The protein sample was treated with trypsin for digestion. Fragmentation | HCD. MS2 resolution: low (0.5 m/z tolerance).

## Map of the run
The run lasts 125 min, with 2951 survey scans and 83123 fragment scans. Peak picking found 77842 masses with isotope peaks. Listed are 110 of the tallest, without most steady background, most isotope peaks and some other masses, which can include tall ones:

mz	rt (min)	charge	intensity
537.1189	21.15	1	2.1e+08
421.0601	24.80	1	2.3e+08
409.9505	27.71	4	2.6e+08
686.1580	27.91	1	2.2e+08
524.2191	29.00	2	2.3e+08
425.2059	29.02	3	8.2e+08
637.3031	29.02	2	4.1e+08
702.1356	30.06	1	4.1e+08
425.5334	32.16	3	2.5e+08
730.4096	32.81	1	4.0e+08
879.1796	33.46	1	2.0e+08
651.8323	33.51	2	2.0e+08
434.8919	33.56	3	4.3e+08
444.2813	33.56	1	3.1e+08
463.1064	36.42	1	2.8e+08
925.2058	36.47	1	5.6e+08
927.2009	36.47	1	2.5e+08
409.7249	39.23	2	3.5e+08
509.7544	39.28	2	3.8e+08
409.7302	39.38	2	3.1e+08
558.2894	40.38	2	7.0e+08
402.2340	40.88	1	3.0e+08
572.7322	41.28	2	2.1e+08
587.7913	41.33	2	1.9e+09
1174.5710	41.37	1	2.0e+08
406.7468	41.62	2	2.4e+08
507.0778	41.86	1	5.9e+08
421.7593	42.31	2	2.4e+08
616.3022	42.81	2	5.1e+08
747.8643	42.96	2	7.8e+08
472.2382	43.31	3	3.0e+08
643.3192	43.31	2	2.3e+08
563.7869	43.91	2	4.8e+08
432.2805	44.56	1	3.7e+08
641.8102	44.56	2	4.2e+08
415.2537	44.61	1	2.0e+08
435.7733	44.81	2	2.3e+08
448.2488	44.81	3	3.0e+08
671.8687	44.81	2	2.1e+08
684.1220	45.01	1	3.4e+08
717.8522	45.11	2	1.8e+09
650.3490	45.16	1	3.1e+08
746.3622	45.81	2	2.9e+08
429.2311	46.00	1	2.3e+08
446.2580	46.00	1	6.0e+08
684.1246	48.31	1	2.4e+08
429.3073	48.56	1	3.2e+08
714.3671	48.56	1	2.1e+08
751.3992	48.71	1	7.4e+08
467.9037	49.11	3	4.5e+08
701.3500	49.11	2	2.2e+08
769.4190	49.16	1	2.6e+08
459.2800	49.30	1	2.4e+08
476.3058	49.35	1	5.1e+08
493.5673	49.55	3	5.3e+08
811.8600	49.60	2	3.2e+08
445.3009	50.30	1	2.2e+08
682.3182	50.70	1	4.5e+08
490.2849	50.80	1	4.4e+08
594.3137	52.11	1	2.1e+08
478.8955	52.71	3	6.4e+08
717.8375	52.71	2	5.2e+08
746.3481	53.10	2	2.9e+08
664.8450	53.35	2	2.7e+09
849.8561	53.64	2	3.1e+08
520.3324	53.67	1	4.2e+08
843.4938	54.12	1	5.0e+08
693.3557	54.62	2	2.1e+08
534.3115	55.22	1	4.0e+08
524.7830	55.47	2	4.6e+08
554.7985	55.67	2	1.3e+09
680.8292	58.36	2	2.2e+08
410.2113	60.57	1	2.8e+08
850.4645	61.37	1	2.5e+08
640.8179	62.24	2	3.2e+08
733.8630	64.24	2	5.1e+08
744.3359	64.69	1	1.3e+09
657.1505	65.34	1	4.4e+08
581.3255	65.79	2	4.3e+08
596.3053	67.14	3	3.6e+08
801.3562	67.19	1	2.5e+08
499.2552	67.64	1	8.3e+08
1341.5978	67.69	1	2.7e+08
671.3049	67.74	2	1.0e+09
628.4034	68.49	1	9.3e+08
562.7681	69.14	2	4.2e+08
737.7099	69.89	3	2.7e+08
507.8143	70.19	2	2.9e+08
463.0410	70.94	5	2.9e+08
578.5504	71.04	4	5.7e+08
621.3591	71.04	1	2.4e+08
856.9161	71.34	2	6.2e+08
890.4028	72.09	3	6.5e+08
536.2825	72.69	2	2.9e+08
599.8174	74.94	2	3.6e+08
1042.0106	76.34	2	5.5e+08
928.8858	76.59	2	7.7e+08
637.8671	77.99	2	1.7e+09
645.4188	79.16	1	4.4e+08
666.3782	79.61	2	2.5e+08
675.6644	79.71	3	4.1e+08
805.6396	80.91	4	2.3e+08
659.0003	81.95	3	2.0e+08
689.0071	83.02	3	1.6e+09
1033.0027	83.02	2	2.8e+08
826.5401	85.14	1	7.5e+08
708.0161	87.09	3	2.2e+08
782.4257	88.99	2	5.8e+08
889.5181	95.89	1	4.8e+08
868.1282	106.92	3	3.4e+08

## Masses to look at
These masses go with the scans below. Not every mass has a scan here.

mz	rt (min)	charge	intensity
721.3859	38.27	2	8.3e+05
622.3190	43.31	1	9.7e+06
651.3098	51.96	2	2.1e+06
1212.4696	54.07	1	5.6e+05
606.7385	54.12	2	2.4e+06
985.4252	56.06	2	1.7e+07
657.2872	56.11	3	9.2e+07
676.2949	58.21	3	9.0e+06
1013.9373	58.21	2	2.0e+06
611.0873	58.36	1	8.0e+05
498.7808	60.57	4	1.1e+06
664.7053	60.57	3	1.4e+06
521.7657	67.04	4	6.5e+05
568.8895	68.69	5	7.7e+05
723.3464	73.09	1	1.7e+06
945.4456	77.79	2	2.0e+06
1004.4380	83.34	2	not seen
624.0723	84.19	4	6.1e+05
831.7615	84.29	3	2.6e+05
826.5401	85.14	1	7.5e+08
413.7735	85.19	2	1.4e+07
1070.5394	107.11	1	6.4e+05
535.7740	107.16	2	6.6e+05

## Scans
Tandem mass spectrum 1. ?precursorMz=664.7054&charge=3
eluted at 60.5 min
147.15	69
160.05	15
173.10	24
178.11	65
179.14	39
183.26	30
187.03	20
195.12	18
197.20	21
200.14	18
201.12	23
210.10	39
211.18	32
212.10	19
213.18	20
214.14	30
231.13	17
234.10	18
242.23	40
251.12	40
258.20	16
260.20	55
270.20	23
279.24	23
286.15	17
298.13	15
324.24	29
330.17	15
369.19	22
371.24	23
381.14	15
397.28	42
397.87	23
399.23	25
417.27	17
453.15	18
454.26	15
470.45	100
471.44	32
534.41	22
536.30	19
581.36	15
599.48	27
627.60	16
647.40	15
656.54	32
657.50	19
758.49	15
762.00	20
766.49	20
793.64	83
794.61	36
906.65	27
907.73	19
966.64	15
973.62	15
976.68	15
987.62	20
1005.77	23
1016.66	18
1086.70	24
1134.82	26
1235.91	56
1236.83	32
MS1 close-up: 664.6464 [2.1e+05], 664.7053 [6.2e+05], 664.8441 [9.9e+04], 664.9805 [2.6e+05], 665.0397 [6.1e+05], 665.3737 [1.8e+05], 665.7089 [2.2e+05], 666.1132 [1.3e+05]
Fragment matches: {"470.45": "y4", "793.64": "y7", "147.15": "y1", "1235.91": "y11", "260.20": "y2", "397.28": "y7++", "242.23": "b2", "794.61": "y7 isotope", "656.54": "y6", "471.44": "y4 isotope", "1236.83": "y11 isotope", "599.48": "y5", "906.65": "y8", "1134.82": "y10", "1086.70": "b10", "279.24": "b5++", "371.24": "b3", "1005.77": "y9", "762.00": "b14++", "987.62": "b9", "907.73": "y8 isotope"}
Interpretation: IKEGETVTEVIHGEPIIK (99%)

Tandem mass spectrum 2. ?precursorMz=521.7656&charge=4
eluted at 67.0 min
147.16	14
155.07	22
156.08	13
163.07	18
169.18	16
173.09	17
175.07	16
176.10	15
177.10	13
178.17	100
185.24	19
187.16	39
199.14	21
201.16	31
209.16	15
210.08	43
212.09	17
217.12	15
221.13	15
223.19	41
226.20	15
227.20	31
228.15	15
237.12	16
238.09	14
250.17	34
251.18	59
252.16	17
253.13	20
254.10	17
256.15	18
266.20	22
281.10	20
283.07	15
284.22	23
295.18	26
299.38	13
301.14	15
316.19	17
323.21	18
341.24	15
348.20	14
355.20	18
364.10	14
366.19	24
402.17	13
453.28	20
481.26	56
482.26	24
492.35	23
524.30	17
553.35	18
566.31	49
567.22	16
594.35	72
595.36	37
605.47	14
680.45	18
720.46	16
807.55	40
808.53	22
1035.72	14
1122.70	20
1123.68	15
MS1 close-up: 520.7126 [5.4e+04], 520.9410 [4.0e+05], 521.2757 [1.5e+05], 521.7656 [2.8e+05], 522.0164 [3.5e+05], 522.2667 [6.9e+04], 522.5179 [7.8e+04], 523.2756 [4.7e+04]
Fragment matches: {"178.17": "y3++", "594.35": "b5", "251.18": "b2", "481.26": "b4", "566.31": "a5", "223.19": "a2", "807.55": "y7", "595.36": "b5 isotope", "366.19": "b3", "482.26": "b4 isotope", "284.22": "y2", "492.35": "y4", "266.20": "y2-H2O", "808.53": "y7 isotope", "453.28": "a4", "1122.70": "y10", "355.20": "y3", "720.46": "y6", "1123.68": "y10 isotope", "605.47": "y5", "147.16": "y1", "348.20": "b3-H2O"}
Interpretation: HLDDLPGTLSDLSDLHAHK (99%)

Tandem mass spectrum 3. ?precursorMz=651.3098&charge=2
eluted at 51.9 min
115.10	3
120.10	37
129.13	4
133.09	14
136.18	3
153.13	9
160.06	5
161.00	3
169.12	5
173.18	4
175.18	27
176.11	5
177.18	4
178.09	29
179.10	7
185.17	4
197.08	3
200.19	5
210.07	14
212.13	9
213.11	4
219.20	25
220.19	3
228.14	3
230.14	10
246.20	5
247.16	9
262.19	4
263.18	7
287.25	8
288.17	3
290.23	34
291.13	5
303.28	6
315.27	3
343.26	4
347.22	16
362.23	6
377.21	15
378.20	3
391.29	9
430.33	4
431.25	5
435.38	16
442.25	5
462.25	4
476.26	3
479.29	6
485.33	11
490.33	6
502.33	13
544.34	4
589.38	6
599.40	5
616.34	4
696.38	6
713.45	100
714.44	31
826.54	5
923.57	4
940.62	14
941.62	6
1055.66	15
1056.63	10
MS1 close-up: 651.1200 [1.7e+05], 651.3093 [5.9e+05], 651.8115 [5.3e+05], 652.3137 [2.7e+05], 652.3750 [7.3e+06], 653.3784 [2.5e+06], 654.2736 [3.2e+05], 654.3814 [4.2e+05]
Fragment matches: {"713.45": "y6", "120.10": "imm. F", "290.23": "y2", "714.44": "y6 isotope", "175.18": "y1", "219.20": "a2", "1055.66": "y9", "940.62": "y8", "502.33": "y4", "485.33": "y4-NH3", "1056.63": "y9 isotope", "247.16": "b2", "941.62": "y8 isotope", "362.23": "b3", "696.38": "y6-NH3", "589.38": "b5", "826.54": "y7", "599.40": "y5-NH3", "616.34": "y5", "923.57": "y8-NH3", "476.26": "b4"}
Interpretation: VFDNLPNPDDR (99%)

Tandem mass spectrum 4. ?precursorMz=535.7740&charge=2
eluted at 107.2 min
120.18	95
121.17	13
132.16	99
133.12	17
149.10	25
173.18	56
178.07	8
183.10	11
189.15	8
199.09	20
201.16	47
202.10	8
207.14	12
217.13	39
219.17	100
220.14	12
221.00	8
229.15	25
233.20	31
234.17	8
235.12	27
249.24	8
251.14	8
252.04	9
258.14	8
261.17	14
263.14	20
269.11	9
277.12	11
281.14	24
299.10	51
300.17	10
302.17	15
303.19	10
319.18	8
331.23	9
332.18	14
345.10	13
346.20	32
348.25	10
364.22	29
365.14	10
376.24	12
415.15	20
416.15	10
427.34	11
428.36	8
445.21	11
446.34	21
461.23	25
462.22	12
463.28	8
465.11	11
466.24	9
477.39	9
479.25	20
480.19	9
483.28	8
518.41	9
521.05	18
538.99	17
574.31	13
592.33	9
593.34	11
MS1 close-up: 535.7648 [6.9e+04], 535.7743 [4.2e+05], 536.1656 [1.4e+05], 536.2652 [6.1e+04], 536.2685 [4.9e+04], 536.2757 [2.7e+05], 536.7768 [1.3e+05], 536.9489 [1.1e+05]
Fragment matches: {"219.17": "y2", "132.16": "y1", "120.18": "imm. F", "201.16": "a2", "229.15": "b2", "479.25": "y4", "332.18": "y3", "574.31": "b5-H2O", "376.24": "b3", "445.21": "b4-H2O", "348.25": "a3", "592.33": "b5", "463.28": "b4"}
Interpretation: IDFSEFLSL (99%)

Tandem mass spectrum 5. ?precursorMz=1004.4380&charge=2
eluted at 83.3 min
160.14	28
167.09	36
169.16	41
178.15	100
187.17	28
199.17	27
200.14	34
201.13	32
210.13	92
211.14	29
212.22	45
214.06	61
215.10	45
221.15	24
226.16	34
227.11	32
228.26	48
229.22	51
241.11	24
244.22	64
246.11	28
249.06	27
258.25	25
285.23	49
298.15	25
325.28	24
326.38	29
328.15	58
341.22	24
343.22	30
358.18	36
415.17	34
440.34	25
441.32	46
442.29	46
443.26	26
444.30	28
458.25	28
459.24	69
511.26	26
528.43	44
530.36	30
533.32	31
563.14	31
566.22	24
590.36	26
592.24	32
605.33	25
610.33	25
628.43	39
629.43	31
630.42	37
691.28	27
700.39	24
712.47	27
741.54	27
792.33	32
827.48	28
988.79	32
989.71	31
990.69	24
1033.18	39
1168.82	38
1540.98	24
Fragment matches: none
Interpretation: unassigned

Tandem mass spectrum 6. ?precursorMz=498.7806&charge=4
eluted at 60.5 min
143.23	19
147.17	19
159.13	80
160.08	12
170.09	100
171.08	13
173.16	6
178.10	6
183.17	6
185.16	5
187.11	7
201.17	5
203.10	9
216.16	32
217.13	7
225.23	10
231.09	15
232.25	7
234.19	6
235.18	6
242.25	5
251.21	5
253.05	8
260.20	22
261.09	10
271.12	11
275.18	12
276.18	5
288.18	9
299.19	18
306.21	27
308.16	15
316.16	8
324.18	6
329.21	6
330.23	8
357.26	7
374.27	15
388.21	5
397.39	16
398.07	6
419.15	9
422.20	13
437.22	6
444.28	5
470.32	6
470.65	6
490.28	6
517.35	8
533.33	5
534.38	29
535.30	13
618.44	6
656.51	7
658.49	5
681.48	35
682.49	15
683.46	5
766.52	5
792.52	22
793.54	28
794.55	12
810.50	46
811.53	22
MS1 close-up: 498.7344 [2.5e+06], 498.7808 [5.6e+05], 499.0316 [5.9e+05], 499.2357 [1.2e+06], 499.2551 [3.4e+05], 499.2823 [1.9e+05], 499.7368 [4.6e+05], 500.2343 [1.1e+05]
Same neutral mass as scan 1, at another charge and at about the same time. The peaks in common include that scan's y1, y2, y4, y6, y7 and y7++.
Fragment matches: {"810.50": "b15++", "793.54": "y7", "260.20": "y2", "147.17": "y1", "397.39": "y7++", "794.55": "y7 isotope", "225.23": "b2-NH3", "656.51": "y6", "470.32": "y4", "618.44": "y11++", "658.49": "b6"}
Interpretation: IKEGETVTEVIHGEPIIK (99%)

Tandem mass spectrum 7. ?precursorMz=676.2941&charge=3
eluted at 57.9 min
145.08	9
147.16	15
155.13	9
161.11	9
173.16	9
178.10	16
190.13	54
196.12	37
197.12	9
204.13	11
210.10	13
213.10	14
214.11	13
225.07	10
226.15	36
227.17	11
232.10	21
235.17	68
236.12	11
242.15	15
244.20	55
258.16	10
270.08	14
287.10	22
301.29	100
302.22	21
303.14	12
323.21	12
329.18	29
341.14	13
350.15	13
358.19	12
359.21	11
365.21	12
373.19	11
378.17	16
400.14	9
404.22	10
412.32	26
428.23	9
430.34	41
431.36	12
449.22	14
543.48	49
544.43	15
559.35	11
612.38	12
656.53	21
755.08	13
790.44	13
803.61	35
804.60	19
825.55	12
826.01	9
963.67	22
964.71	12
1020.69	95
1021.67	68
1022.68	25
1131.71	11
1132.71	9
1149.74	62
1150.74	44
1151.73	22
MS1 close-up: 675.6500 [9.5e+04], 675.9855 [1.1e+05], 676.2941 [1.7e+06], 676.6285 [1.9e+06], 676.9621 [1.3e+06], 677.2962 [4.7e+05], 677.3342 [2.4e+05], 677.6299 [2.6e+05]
Fragment matches: {"301.29": "y3", "1020.69": "y9", "1021.67": "y9 isotope", "1149.74": "y10", "244.20": "y2", "190.13": "a1", "543.48": "y5", "1150.74": "y10 isotope", "430.34": "y4", "803.61": "y7", "412.32": "y4-H2O", "963.67": "y8", "656.53": "y6", "804.60": "y7 isotope", "378.17": "b2", "147.16": "y1", "544.43": "y5 isotope", "449.22": "b3", "350.15": "a2", "964.71": "y8 isotope", "431.36": "y4 isotope", "825.55": "y15++", "1131.71": "y10-H2O", "1132.71": "y10-H2O isotope"}
Interpretation: (cam)-C(cam)C(cam)AADDKEGC(cam)FLLEGPK (90%)

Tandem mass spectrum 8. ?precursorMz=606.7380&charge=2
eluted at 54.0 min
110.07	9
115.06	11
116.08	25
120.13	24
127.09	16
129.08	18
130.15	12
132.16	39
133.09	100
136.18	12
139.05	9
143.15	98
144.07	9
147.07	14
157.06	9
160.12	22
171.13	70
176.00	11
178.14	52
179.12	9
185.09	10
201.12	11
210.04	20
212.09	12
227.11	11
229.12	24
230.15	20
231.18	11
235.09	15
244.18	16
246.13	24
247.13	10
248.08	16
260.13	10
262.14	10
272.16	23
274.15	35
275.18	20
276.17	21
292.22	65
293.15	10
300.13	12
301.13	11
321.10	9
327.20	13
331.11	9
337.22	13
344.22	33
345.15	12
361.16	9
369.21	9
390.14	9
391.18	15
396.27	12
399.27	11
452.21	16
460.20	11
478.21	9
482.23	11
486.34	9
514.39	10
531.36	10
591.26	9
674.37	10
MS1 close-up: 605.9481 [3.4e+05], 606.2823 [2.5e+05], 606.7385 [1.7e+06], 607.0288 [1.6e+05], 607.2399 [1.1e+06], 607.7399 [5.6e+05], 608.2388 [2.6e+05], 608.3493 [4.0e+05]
Fragment matches: {"143.15": "a2", "171.13": "b2", "292.22": "y2", "132.16": "y1", "274.15": "y2-H2O", "452.21": "y3", "399.27": "b4", "514.39": "b5", "674.37": "b6"}
Interpretation: AVLDDC(cam)SC(cam)C(cam)L (99%)

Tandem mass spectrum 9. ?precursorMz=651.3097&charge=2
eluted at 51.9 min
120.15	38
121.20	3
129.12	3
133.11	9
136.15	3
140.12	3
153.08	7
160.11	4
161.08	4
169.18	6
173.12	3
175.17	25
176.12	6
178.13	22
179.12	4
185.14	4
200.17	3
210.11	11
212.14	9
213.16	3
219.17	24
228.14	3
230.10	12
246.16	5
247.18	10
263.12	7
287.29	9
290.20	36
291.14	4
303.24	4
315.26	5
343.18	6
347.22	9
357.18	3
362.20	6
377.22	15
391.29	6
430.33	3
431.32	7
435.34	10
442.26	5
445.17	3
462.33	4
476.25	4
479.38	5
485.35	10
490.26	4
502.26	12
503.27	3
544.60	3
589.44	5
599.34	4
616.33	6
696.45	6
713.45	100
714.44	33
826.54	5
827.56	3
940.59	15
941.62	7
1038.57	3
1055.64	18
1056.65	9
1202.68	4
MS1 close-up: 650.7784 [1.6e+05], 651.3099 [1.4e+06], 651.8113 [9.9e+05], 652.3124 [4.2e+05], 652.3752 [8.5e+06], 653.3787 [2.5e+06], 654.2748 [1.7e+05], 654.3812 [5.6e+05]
The same precursor as scan 3 and at about the same time. Recurring here: that scan's y1, y2, y4, y5, y6, y7, y8 and y9.
Fragment matches: {"713.45": "y6", "120.15": "imm. F", "290.20": "y2", "714.44": "y6 isotope", "175.17": "y1", "219.17": "a2", "1055.64": "y9", "940.59": "y8", "502.26": "y4", "247.18": "b2", "1056.65": "y9 isotope", "941.62": "y8 isotope", "616.33": "y5", "362.20": "b3", "589.44": "b5", "826.54": "y7", "1202.68": "y10", "599.34": "y5-NH3", "476.25": "b4", "827.56": "y7 isotope", "503.27": "y4 isotope", "1038.57": "y9-NH3", "357.18": "y6++"}
Interpretation: VFDNLPNPDDR (99%)

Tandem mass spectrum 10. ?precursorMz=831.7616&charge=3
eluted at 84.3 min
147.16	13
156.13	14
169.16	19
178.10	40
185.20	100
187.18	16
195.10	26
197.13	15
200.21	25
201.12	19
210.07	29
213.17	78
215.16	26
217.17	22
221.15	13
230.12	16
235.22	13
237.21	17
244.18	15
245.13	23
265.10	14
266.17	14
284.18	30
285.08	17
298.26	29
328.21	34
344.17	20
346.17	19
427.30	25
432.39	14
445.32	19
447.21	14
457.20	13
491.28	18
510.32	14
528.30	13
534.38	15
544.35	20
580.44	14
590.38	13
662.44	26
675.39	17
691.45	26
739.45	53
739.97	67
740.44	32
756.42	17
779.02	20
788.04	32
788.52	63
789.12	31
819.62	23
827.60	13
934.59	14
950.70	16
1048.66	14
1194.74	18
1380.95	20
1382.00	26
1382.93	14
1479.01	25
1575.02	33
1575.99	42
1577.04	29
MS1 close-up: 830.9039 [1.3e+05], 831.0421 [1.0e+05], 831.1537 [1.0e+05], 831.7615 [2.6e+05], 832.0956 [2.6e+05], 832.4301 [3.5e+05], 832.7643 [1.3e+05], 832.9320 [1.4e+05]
Fragment matches: {"185.20": "a2", "213.17": "b2", "739.45": "y12++", "1575.02": "y13", "788.04": "y13++", "284.18": "y2", "691.45": "y5", "195.10": "b2-H2O", "427.30": "b4", "819.62": "y6", "544.35": "y4", "779.02": "y13-H2O++", "346.17": "y5++", "934.59": "y7", "147.16": "y1", "528.30": "a5"}
Interpretation: LVVDETYVPPPFSDDKFIFHK (98%)

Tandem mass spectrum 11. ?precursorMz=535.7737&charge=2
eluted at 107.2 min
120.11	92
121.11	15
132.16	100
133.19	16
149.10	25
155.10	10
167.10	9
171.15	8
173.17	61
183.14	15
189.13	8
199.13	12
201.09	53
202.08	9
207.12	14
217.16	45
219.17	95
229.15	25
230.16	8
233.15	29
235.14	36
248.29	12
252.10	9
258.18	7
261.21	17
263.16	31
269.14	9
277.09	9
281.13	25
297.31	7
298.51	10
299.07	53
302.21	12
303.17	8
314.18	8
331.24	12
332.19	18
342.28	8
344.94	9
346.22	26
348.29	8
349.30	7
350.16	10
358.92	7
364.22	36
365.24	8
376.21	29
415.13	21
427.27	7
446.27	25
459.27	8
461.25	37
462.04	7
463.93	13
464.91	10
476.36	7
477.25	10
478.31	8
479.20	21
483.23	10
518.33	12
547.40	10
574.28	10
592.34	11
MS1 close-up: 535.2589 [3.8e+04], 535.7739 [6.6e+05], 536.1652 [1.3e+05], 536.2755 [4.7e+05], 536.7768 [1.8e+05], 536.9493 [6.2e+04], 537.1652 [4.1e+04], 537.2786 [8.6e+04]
The same precursor as scan 4 and at about the same time. The peaks in common include that scan's b2, b3, b5, y1, y2 and y3.
Fragment matches: {"132.16": "y1", "219.17": "y2", "120.11": "imm. F", "201.09": "a2", "376.21": "b3", "229.15": "b2", "332.19": "y3", "592.34": "b5", "574.28": "b5-H2O", "348.29": "a3", "314.18": "y3-H2O"}
Interpretation: IDFSEFLSL (99%)

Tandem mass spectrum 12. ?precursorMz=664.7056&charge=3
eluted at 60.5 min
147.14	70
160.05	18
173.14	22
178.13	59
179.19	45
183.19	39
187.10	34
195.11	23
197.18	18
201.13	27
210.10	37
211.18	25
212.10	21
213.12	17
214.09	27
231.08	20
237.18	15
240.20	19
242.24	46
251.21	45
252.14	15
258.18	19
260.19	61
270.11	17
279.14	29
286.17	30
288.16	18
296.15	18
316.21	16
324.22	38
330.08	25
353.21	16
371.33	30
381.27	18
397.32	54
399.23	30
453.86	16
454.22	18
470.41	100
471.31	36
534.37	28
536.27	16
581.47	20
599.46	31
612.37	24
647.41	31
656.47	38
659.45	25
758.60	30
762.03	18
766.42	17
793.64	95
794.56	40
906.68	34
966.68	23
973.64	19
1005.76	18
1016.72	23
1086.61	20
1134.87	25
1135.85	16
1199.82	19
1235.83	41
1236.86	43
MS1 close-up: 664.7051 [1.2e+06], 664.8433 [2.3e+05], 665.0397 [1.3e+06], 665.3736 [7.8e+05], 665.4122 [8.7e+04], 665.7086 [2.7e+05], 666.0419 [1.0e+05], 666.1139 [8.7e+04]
Same precursor as scan 1 and at about the same time. The peaks in common include that scan's y5, y6, y7, y7++, y8, y9, y10 and y11.
Fragment matches: {"470.41": "y4", "793.64": "y7", "147.14": "y1", "260.19": "y2", "397.32": "y7++", "242.24": "b2", "1235.83": "y11", "794.56": "y7 isotope", "656.47": "y6", "471.31": "y4 isotope", "906.68": "y8", "599.46": "y5", "371.33": "b3", "279.14": "b5++", "1134.87": "y10", "1086.61": "b10", "581.47": "y5-H2O", "1199.82": "b11", "762.03": "b14++", "1005.76": "y9", "453.86": "y8++", "353.21": "b3-H2O", "1135.85": "y10 isotope"}
Interpretation: IKEGETVTEVIHGEPIIK (99%)

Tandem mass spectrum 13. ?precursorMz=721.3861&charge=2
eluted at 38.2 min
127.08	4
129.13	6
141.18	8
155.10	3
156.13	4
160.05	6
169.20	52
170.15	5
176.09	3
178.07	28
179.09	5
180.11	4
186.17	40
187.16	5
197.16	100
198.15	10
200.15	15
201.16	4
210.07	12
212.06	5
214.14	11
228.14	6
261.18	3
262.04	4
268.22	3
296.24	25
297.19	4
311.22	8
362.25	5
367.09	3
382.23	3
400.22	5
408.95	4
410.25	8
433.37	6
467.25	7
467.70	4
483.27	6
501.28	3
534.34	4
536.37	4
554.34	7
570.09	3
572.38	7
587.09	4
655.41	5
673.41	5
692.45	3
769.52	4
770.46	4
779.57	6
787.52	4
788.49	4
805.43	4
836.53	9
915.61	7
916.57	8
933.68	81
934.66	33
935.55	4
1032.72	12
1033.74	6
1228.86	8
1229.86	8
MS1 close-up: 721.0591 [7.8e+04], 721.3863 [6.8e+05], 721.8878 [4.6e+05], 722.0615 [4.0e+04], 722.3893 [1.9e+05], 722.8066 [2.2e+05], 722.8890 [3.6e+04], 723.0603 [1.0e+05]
Fragment matches: {"197.16": "b2-NH3", "933.68": "y10", "186.17": "a2", "934.66": "y10 isotope", "1032.72": "y11", "214.14": "b2", "836.53": "y9", "1228.86": "y13", "916.57": "y10-NH3", "1229.86": "y13 isotope", "311.22": "b3", "410.25": "b4", "915.61": "y10-H2O", "129.13": "y1-H2O", "1033.74": "y11 isotope", "433.37": "y4", "779.57": "y8", "362.25": "y3", "534.34": "y5", "261.18": "y2", "692.45": "y7"}
Interpretation: NVPVVPGSSATATNK (99%)

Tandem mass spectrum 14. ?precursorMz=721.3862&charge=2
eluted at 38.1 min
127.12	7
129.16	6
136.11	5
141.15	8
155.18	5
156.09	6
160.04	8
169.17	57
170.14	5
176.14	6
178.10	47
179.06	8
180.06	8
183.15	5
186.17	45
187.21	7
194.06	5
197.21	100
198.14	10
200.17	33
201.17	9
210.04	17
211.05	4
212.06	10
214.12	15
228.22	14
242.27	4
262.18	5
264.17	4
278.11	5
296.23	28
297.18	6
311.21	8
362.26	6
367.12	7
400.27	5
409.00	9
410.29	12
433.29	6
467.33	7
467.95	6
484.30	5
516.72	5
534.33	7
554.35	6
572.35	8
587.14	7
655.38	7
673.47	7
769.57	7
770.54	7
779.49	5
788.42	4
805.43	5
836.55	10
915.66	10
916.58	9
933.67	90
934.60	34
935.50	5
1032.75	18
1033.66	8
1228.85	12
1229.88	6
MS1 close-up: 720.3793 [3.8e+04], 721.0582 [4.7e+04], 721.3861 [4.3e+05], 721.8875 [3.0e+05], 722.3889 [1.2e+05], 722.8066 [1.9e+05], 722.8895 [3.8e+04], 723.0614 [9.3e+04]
The same precursor as scan 13 and at about the same time. Shared peaks include that scan's y3, y4, y5, y8, y9, y10, y11 and y13.
Fragment matches: {"197.21": "b2-NH3", "933.67": "y10", "186.17": "a2", "934.60": "y10 isotope", "1032.75": "y11", "214.12": "b2", "1228.85": "y13", "410.29": "b4", "915.66": "y10-H2O", "836.55": "y9", "311.21": "b3", "1033.66": "y11 isotope", "467.33": "y10++", "534.33": "y5", "433.29": "y4", "362.26": "y3", "1229.88": "y13 isotope", "129.16": "y1-H2O", "779.49": "y8"}
Interpretation: NVPVVPGSSATATNK (99%)

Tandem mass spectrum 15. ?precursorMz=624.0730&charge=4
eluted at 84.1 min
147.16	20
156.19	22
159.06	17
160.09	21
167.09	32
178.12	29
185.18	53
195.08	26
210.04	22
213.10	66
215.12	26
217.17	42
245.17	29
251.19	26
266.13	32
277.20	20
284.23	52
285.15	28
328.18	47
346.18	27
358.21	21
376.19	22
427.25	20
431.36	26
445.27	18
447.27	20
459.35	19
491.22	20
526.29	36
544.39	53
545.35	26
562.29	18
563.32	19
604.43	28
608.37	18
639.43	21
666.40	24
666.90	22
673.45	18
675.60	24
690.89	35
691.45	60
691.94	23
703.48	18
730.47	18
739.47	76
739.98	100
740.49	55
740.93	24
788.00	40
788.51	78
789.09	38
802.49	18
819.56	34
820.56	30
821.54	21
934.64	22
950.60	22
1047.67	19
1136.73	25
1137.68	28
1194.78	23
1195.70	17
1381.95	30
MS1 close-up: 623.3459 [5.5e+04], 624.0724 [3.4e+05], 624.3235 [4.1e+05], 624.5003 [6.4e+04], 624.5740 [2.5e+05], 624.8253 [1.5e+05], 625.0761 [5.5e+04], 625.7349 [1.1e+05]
The same neutral mass as scan 10, at another charge and at about the same time. The peaks in common include that scan's y2, y4, y5, y5++, y6, y7, y12++ and y13++.
Fragment matches: {"739.47": "y12++", "213.10": "b2", "691.45": "y5", "185.18": "a2", "544.39": "y4", "284.23": "y2", "788.00": "y13++", "690.89": "y11++", "819.56": "y6", "266.13": "y2-H2O", "346.18": "y5++", "431.36": "y3", "1136.73": "y9", "934.64": "y7", "639.43": "b6-H2O", "427.25": "b4", "147.16": "y1", "673.45": "y5-H2O", "802.49": "b7-H2O or y6-NH3", "730.47": "y12-H2O++"}
Interpretation: LVVDETYVPPPFSDDKFIFHK (99%)

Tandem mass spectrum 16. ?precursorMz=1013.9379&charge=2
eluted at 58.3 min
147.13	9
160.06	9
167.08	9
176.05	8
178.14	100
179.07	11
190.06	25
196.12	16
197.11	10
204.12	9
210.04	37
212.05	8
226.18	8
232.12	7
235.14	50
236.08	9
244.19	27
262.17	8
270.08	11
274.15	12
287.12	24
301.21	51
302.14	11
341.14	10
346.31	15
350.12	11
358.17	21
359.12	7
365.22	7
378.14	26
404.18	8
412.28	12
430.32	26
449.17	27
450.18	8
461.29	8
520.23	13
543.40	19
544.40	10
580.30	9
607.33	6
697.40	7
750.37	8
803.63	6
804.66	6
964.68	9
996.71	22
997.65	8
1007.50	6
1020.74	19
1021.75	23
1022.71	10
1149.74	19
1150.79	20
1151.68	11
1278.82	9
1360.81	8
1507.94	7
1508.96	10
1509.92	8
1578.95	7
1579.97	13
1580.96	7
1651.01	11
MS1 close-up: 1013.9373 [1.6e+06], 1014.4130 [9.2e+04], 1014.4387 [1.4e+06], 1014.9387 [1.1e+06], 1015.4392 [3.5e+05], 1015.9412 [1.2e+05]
The same neutral mass as scan 7, in a different charge state and at about the same time. Recurring here: scan 7's b3, y1, y2, y3, y4, y5, y7 and y10.
Fragment matches: {"301.21": "y3", "244.19": "y2", "449.17": "b3", "430.32": "y4", "378.14": "b2", "190.06": "a1", "543.40": "y5", "1149.74": "y10", "520.23": "b4", "412.28": "y4-H2O", "350.12": "a2", "147.13": "y1", "226.18": "y2-H2O", "750.37": "b6", "450.18": "b3 isotope", "1507.94": "y13", "1578.95": "y14", "607.33": "a5", "1007.50": "b8", "803.63": "y7"}
Interpretation: (cam)-C(cam)C(cam)AADDKEGC(cam)FLLEGPK (90%)

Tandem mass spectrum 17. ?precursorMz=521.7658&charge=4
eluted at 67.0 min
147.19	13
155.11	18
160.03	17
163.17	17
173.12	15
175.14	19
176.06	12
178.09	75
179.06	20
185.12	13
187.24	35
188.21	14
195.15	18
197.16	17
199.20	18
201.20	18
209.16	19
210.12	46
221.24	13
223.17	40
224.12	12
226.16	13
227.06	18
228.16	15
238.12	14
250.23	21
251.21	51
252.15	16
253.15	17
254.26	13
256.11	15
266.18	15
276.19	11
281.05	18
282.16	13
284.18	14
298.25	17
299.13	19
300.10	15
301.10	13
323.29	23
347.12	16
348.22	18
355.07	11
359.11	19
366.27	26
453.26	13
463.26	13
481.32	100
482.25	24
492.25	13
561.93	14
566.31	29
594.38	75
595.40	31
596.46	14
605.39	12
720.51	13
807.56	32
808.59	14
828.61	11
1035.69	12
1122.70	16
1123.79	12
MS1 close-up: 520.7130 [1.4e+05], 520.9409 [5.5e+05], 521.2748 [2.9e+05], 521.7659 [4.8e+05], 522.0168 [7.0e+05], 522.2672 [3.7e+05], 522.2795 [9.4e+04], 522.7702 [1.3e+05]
Same precursor as scan 2 and at about the same time. Recurring here: scan 2's b5, y1, y2, y3++, y5, y6, y7 and y10.
Fragment matches: {"481.32": "b4", "178.09": "y3++", "594.38": "b5", "251.21": "b2", "223.17": "a2", "807.56": "y7", "595.40": "b5 isotope", "366.27": "b3", "482.25": "b4 isotope", "348.22": "b3-H2O", "1122.70": "y10", "808.59": "y7 isotope", "284.18": "y2", "561.93": "y10++", "720.51": "y6", "463.26": "b4-H2O", "147.19": "y1", "453.26": "a4", "605.39": "y5", "1035.69": "y9", "1123.79": "y10 isotope"}
Interpretation: HLDDLPGTLSDLSDLHAHK (99%)

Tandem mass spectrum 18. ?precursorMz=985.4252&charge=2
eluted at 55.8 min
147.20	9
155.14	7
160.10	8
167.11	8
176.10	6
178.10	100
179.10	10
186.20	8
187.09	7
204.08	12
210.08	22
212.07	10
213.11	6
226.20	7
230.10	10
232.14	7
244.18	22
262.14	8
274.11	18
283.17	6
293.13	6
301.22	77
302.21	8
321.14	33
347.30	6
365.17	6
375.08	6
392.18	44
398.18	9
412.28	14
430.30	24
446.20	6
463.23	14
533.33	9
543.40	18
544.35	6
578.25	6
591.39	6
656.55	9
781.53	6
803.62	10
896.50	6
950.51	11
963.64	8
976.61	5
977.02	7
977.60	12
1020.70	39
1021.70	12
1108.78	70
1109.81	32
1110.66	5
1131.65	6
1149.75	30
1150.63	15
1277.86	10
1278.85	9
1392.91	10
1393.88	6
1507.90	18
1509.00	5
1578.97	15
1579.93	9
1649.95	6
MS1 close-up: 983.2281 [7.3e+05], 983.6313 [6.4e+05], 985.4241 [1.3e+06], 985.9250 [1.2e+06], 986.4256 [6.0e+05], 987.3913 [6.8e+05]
Relative to scan 7, this peptide measures about 57.02 Da lighter. Shared peaks include scan 7's y3, y4, y5, y6, y7, y8, y9 and y10. Moved by the same mass: that scan's b2 to 321.14, b3 to 392.18.
Fragment matches: {"301.22": "y3", "392.18": "b3", "1020.70": "y9", "321.14": "b2", "1149.75": "y10", "430.30": "y4", "244.18": "y2", "543.40": "y5", "1507.90": "y13", "1578.97": "y14", "1150.63": "y10 isotope", "412.28": "y4-H2O", "463.23": "b4", "1021.70": "y9 isotope", "950.51": "b8", "803.62": "y7", "1277.86": "y11", "1392.91": "y12", "1278.85": "y11 isotope", "147.20": "y1", "656.55": "y6", "1579.93": "y14 isotope", "963.64": "y8", "226.20": "y2-H2O", "1649.95": "y15", "283.17": "y3-H2O", "1131.65": "y10-H2O", "578.25": "b5", "293.13": "a2", "446.20": "b4-NH3", "1393.88": "y12 isotope", "544.35": "y5 isotope", "896.50": "y16-H2O++", "1509.00": "y13 isotope", "976.61": "precursor-H2O++"}
Interpretation: C(cam)C(cam)AADDKEGC(cam)FLLEGPK (99%)

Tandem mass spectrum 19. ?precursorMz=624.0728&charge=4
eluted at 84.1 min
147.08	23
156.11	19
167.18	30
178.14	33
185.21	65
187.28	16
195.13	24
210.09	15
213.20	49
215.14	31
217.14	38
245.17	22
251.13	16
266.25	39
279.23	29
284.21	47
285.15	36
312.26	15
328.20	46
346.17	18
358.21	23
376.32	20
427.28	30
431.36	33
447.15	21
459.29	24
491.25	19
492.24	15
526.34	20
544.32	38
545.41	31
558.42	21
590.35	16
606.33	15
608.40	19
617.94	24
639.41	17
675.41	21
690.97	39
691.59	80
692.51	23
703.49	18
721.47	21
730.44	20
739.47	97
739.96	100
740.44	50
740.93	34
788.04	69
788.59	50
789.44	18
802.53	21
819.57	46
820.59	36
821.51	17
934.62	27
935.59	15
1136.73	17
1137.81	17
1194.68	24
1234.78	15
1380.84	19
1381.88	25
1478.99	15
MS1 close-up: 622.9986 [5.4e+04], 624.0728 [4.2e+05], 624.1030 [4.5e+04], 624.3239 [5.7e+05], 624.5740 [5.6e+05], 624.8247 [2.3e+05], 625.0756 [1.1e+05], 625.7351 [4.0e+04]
Same precursor as scan 15 and at about the same time. Shared peaks include that scan's y4, y5++, y6, y7, y9, y11++, y12++ and y13++.
Fragment matches: {"739.47": "y12++", "788.04": "y13++", "185.21": "a2", "213.20": "b2", "284.21": "y2", "819.57": "y6", "266.25": "y2-H2O", "690.97": "y11++", "544.32": "y4", "431.36": "y3", "427.28": "b4", "934.62": "y7", "195.13": "b2-H2O", "147.08": "y1", "802.53": "y6-NH3 or b7-H2O", "730.44": "y12-H2O++", "526.34": "y4-H2O", "1380.84": "y11", "346.17": "y5++", "1136.73": "y9", "639.41": "b6-H2O", "312.26": "b3", "935.59": "y7 isotope"}
Interpretation: LVVDETYVPPPFSDDKFIFHK (99%)

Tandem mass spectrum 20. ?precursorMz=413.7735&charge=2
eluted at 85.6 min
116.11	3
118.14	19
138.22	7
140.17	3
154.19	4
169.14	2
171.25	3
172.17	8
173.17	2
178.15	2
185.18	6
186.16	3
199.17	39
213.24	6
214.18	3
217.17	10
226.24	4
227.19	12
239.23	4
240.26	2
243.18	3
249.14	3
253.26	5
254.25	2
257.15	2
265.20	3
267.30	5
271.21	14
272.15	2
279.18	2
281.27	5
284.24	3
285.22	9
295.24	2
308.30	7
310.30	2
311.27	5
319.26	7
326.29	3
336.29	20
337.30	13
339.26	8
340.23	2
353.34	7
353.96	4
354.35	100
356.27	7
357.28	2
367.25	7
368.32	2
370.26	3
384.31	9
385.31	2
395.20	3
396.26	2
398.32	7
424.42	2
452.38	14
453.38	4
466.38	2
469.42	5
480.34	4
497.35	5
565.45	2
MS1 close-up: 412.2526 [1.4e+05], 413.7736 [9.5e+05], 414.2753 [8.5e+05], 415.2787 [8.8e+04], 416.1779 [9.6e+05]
Fragment matches: {"199.17": "a2", "118.14": "y1", "227.19": "b2", "217.17": "y2", "398.32": "b4", "497.35": "b5", "480.34": "b5-NH3", "284.24": "b3"}
Interpretation: LLGNVLVV (98%)

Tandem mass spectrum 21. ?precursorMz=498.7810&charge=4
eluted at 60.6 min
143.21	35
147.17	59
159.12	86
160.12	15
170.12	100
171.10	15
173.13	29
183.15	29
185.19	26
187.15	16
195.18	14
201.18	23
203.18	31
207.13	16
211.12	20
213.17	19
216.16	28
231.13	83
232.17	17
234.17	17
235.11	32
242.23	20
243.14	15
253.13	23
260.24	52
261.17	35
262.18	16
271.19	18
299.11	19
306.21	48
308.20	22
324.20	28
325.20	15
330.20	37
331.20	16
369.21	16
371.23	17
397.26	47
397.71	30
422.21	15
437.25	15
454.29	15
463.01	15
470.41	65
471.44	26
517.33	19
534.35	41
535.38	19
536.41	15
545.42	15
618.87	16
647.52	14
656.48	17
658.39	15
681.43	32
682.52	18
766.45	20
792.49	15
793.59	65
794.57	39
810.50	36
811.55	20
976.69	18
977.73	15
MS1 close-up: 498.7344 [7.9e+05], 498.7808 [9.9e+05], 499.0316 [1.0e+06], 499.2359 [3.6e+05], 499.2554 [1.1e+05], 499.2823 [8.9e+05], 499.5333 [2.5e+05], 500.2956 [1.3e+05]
Same neutral mass as scan 12, at another charge and at about the same time. Recurring here: scan 12's b2, b3, y1, y2, y4, y6, y7 and y7++.
Fragment matches: {"793.59": "y7", "470.41": "y4", "147.17": "y1", "260.24": "y2", "397.26": "y7++", "794.57": "y7 isotope", "810.50": "b15++", "471.44": "y4 isotope", "242.23": "b2", "371.23": "b3", "656.48": "y6", "187.15": "y3++", "658.39": "b6"}
Interpretation: IKEGETVTEVIHGEPIIK (99%)

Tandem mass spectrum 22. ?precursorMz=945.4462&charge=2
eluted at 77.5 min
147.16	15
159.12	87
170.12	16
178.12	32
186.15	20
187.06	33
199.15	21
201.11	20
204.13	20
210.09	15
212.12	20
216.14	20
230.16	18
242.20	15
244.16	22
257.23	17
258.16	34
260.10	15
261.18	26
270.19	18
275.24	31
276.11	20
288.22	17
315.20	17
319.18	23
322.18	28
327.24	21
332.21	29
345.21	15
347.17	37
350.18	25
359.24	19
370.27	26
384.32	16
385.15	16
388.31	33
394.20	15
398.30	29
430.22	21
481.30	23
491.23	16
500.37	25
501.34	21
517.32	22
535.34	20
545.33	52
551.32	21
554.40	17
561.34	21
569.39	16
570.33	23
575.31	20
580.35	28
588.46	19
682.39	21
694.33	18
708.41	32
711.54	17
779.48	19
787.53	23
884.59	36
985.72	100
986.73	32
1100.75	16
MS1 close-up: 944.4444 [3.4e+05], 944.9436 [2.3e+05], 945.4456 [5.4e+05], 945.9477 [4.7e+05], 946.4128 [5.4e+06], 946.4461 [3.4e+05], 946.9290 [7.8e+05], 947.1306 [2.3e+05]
Fragment matches: {"985.72": "y9", "347.17": "b2", "258.16": "y2-NH3", "388.31": "y3", "986.73": "y9 isotope", "275.24": "y2", "370.27": "y3-H2O", "570.33": "y5-H2O", "319.18": "a2", "588.46": "y5", "257.23": "y2-H2O", "1100.75": "y10", "147.16": "y1"}
Interpretation: WC(cam)ENSLDPGGWTVIQK (90%)

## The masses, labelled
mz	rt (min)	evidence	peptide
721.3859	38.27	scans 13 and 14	NVPVVPGSSATATNK
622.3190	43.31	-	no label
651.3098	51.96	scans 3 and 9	VFDNLPNPDDR
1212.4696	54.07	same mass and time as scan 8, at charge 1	AVLDDC(cam)SC(cam)C(cam)L
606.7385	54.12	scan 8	AVLDDC(cam)SC(cam)C(cam)L
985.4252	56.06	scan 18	C(cam)C(cam)AADDKEGC(cam)FLLEGPK
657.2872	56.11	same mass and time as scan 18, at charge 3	C(cam)C(cam)AADDKEGC(cam)FLLEGPK
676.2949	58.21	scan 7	(cam)-C(cam)C(cam)AADDKEGC(cam)FLLEGPK
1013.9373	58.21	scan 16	(cam)-C(cam)C(cam)AADDKEGC(cam)FLLEGPK
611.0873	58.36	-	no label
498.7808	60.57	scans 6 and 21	IKEGETVTEVIHGEPIIK
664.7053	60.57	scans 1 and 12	IKEGETVTEVIHGEPIIK
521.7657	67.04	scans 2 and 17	HLDDLPGTLSDLSDLHAHK
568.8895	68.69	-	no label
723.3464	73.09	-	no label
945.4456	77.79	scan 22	WC(cam)ENSLDPGGWTVIQK
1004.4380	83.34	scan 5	no label
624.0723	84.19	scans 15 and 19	LVVDETYVPPPFSDDKFIFHK
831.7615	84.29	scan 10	LVVDETYVPPPFSDDKFIFHK
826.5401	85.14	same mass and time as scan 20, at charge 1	LLGNVLVV
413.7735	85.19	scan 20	LLGNVLVV
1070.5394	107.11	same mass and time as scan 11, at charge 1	IDFSEFLSL
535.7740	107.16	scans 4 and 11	IDFSEFLSL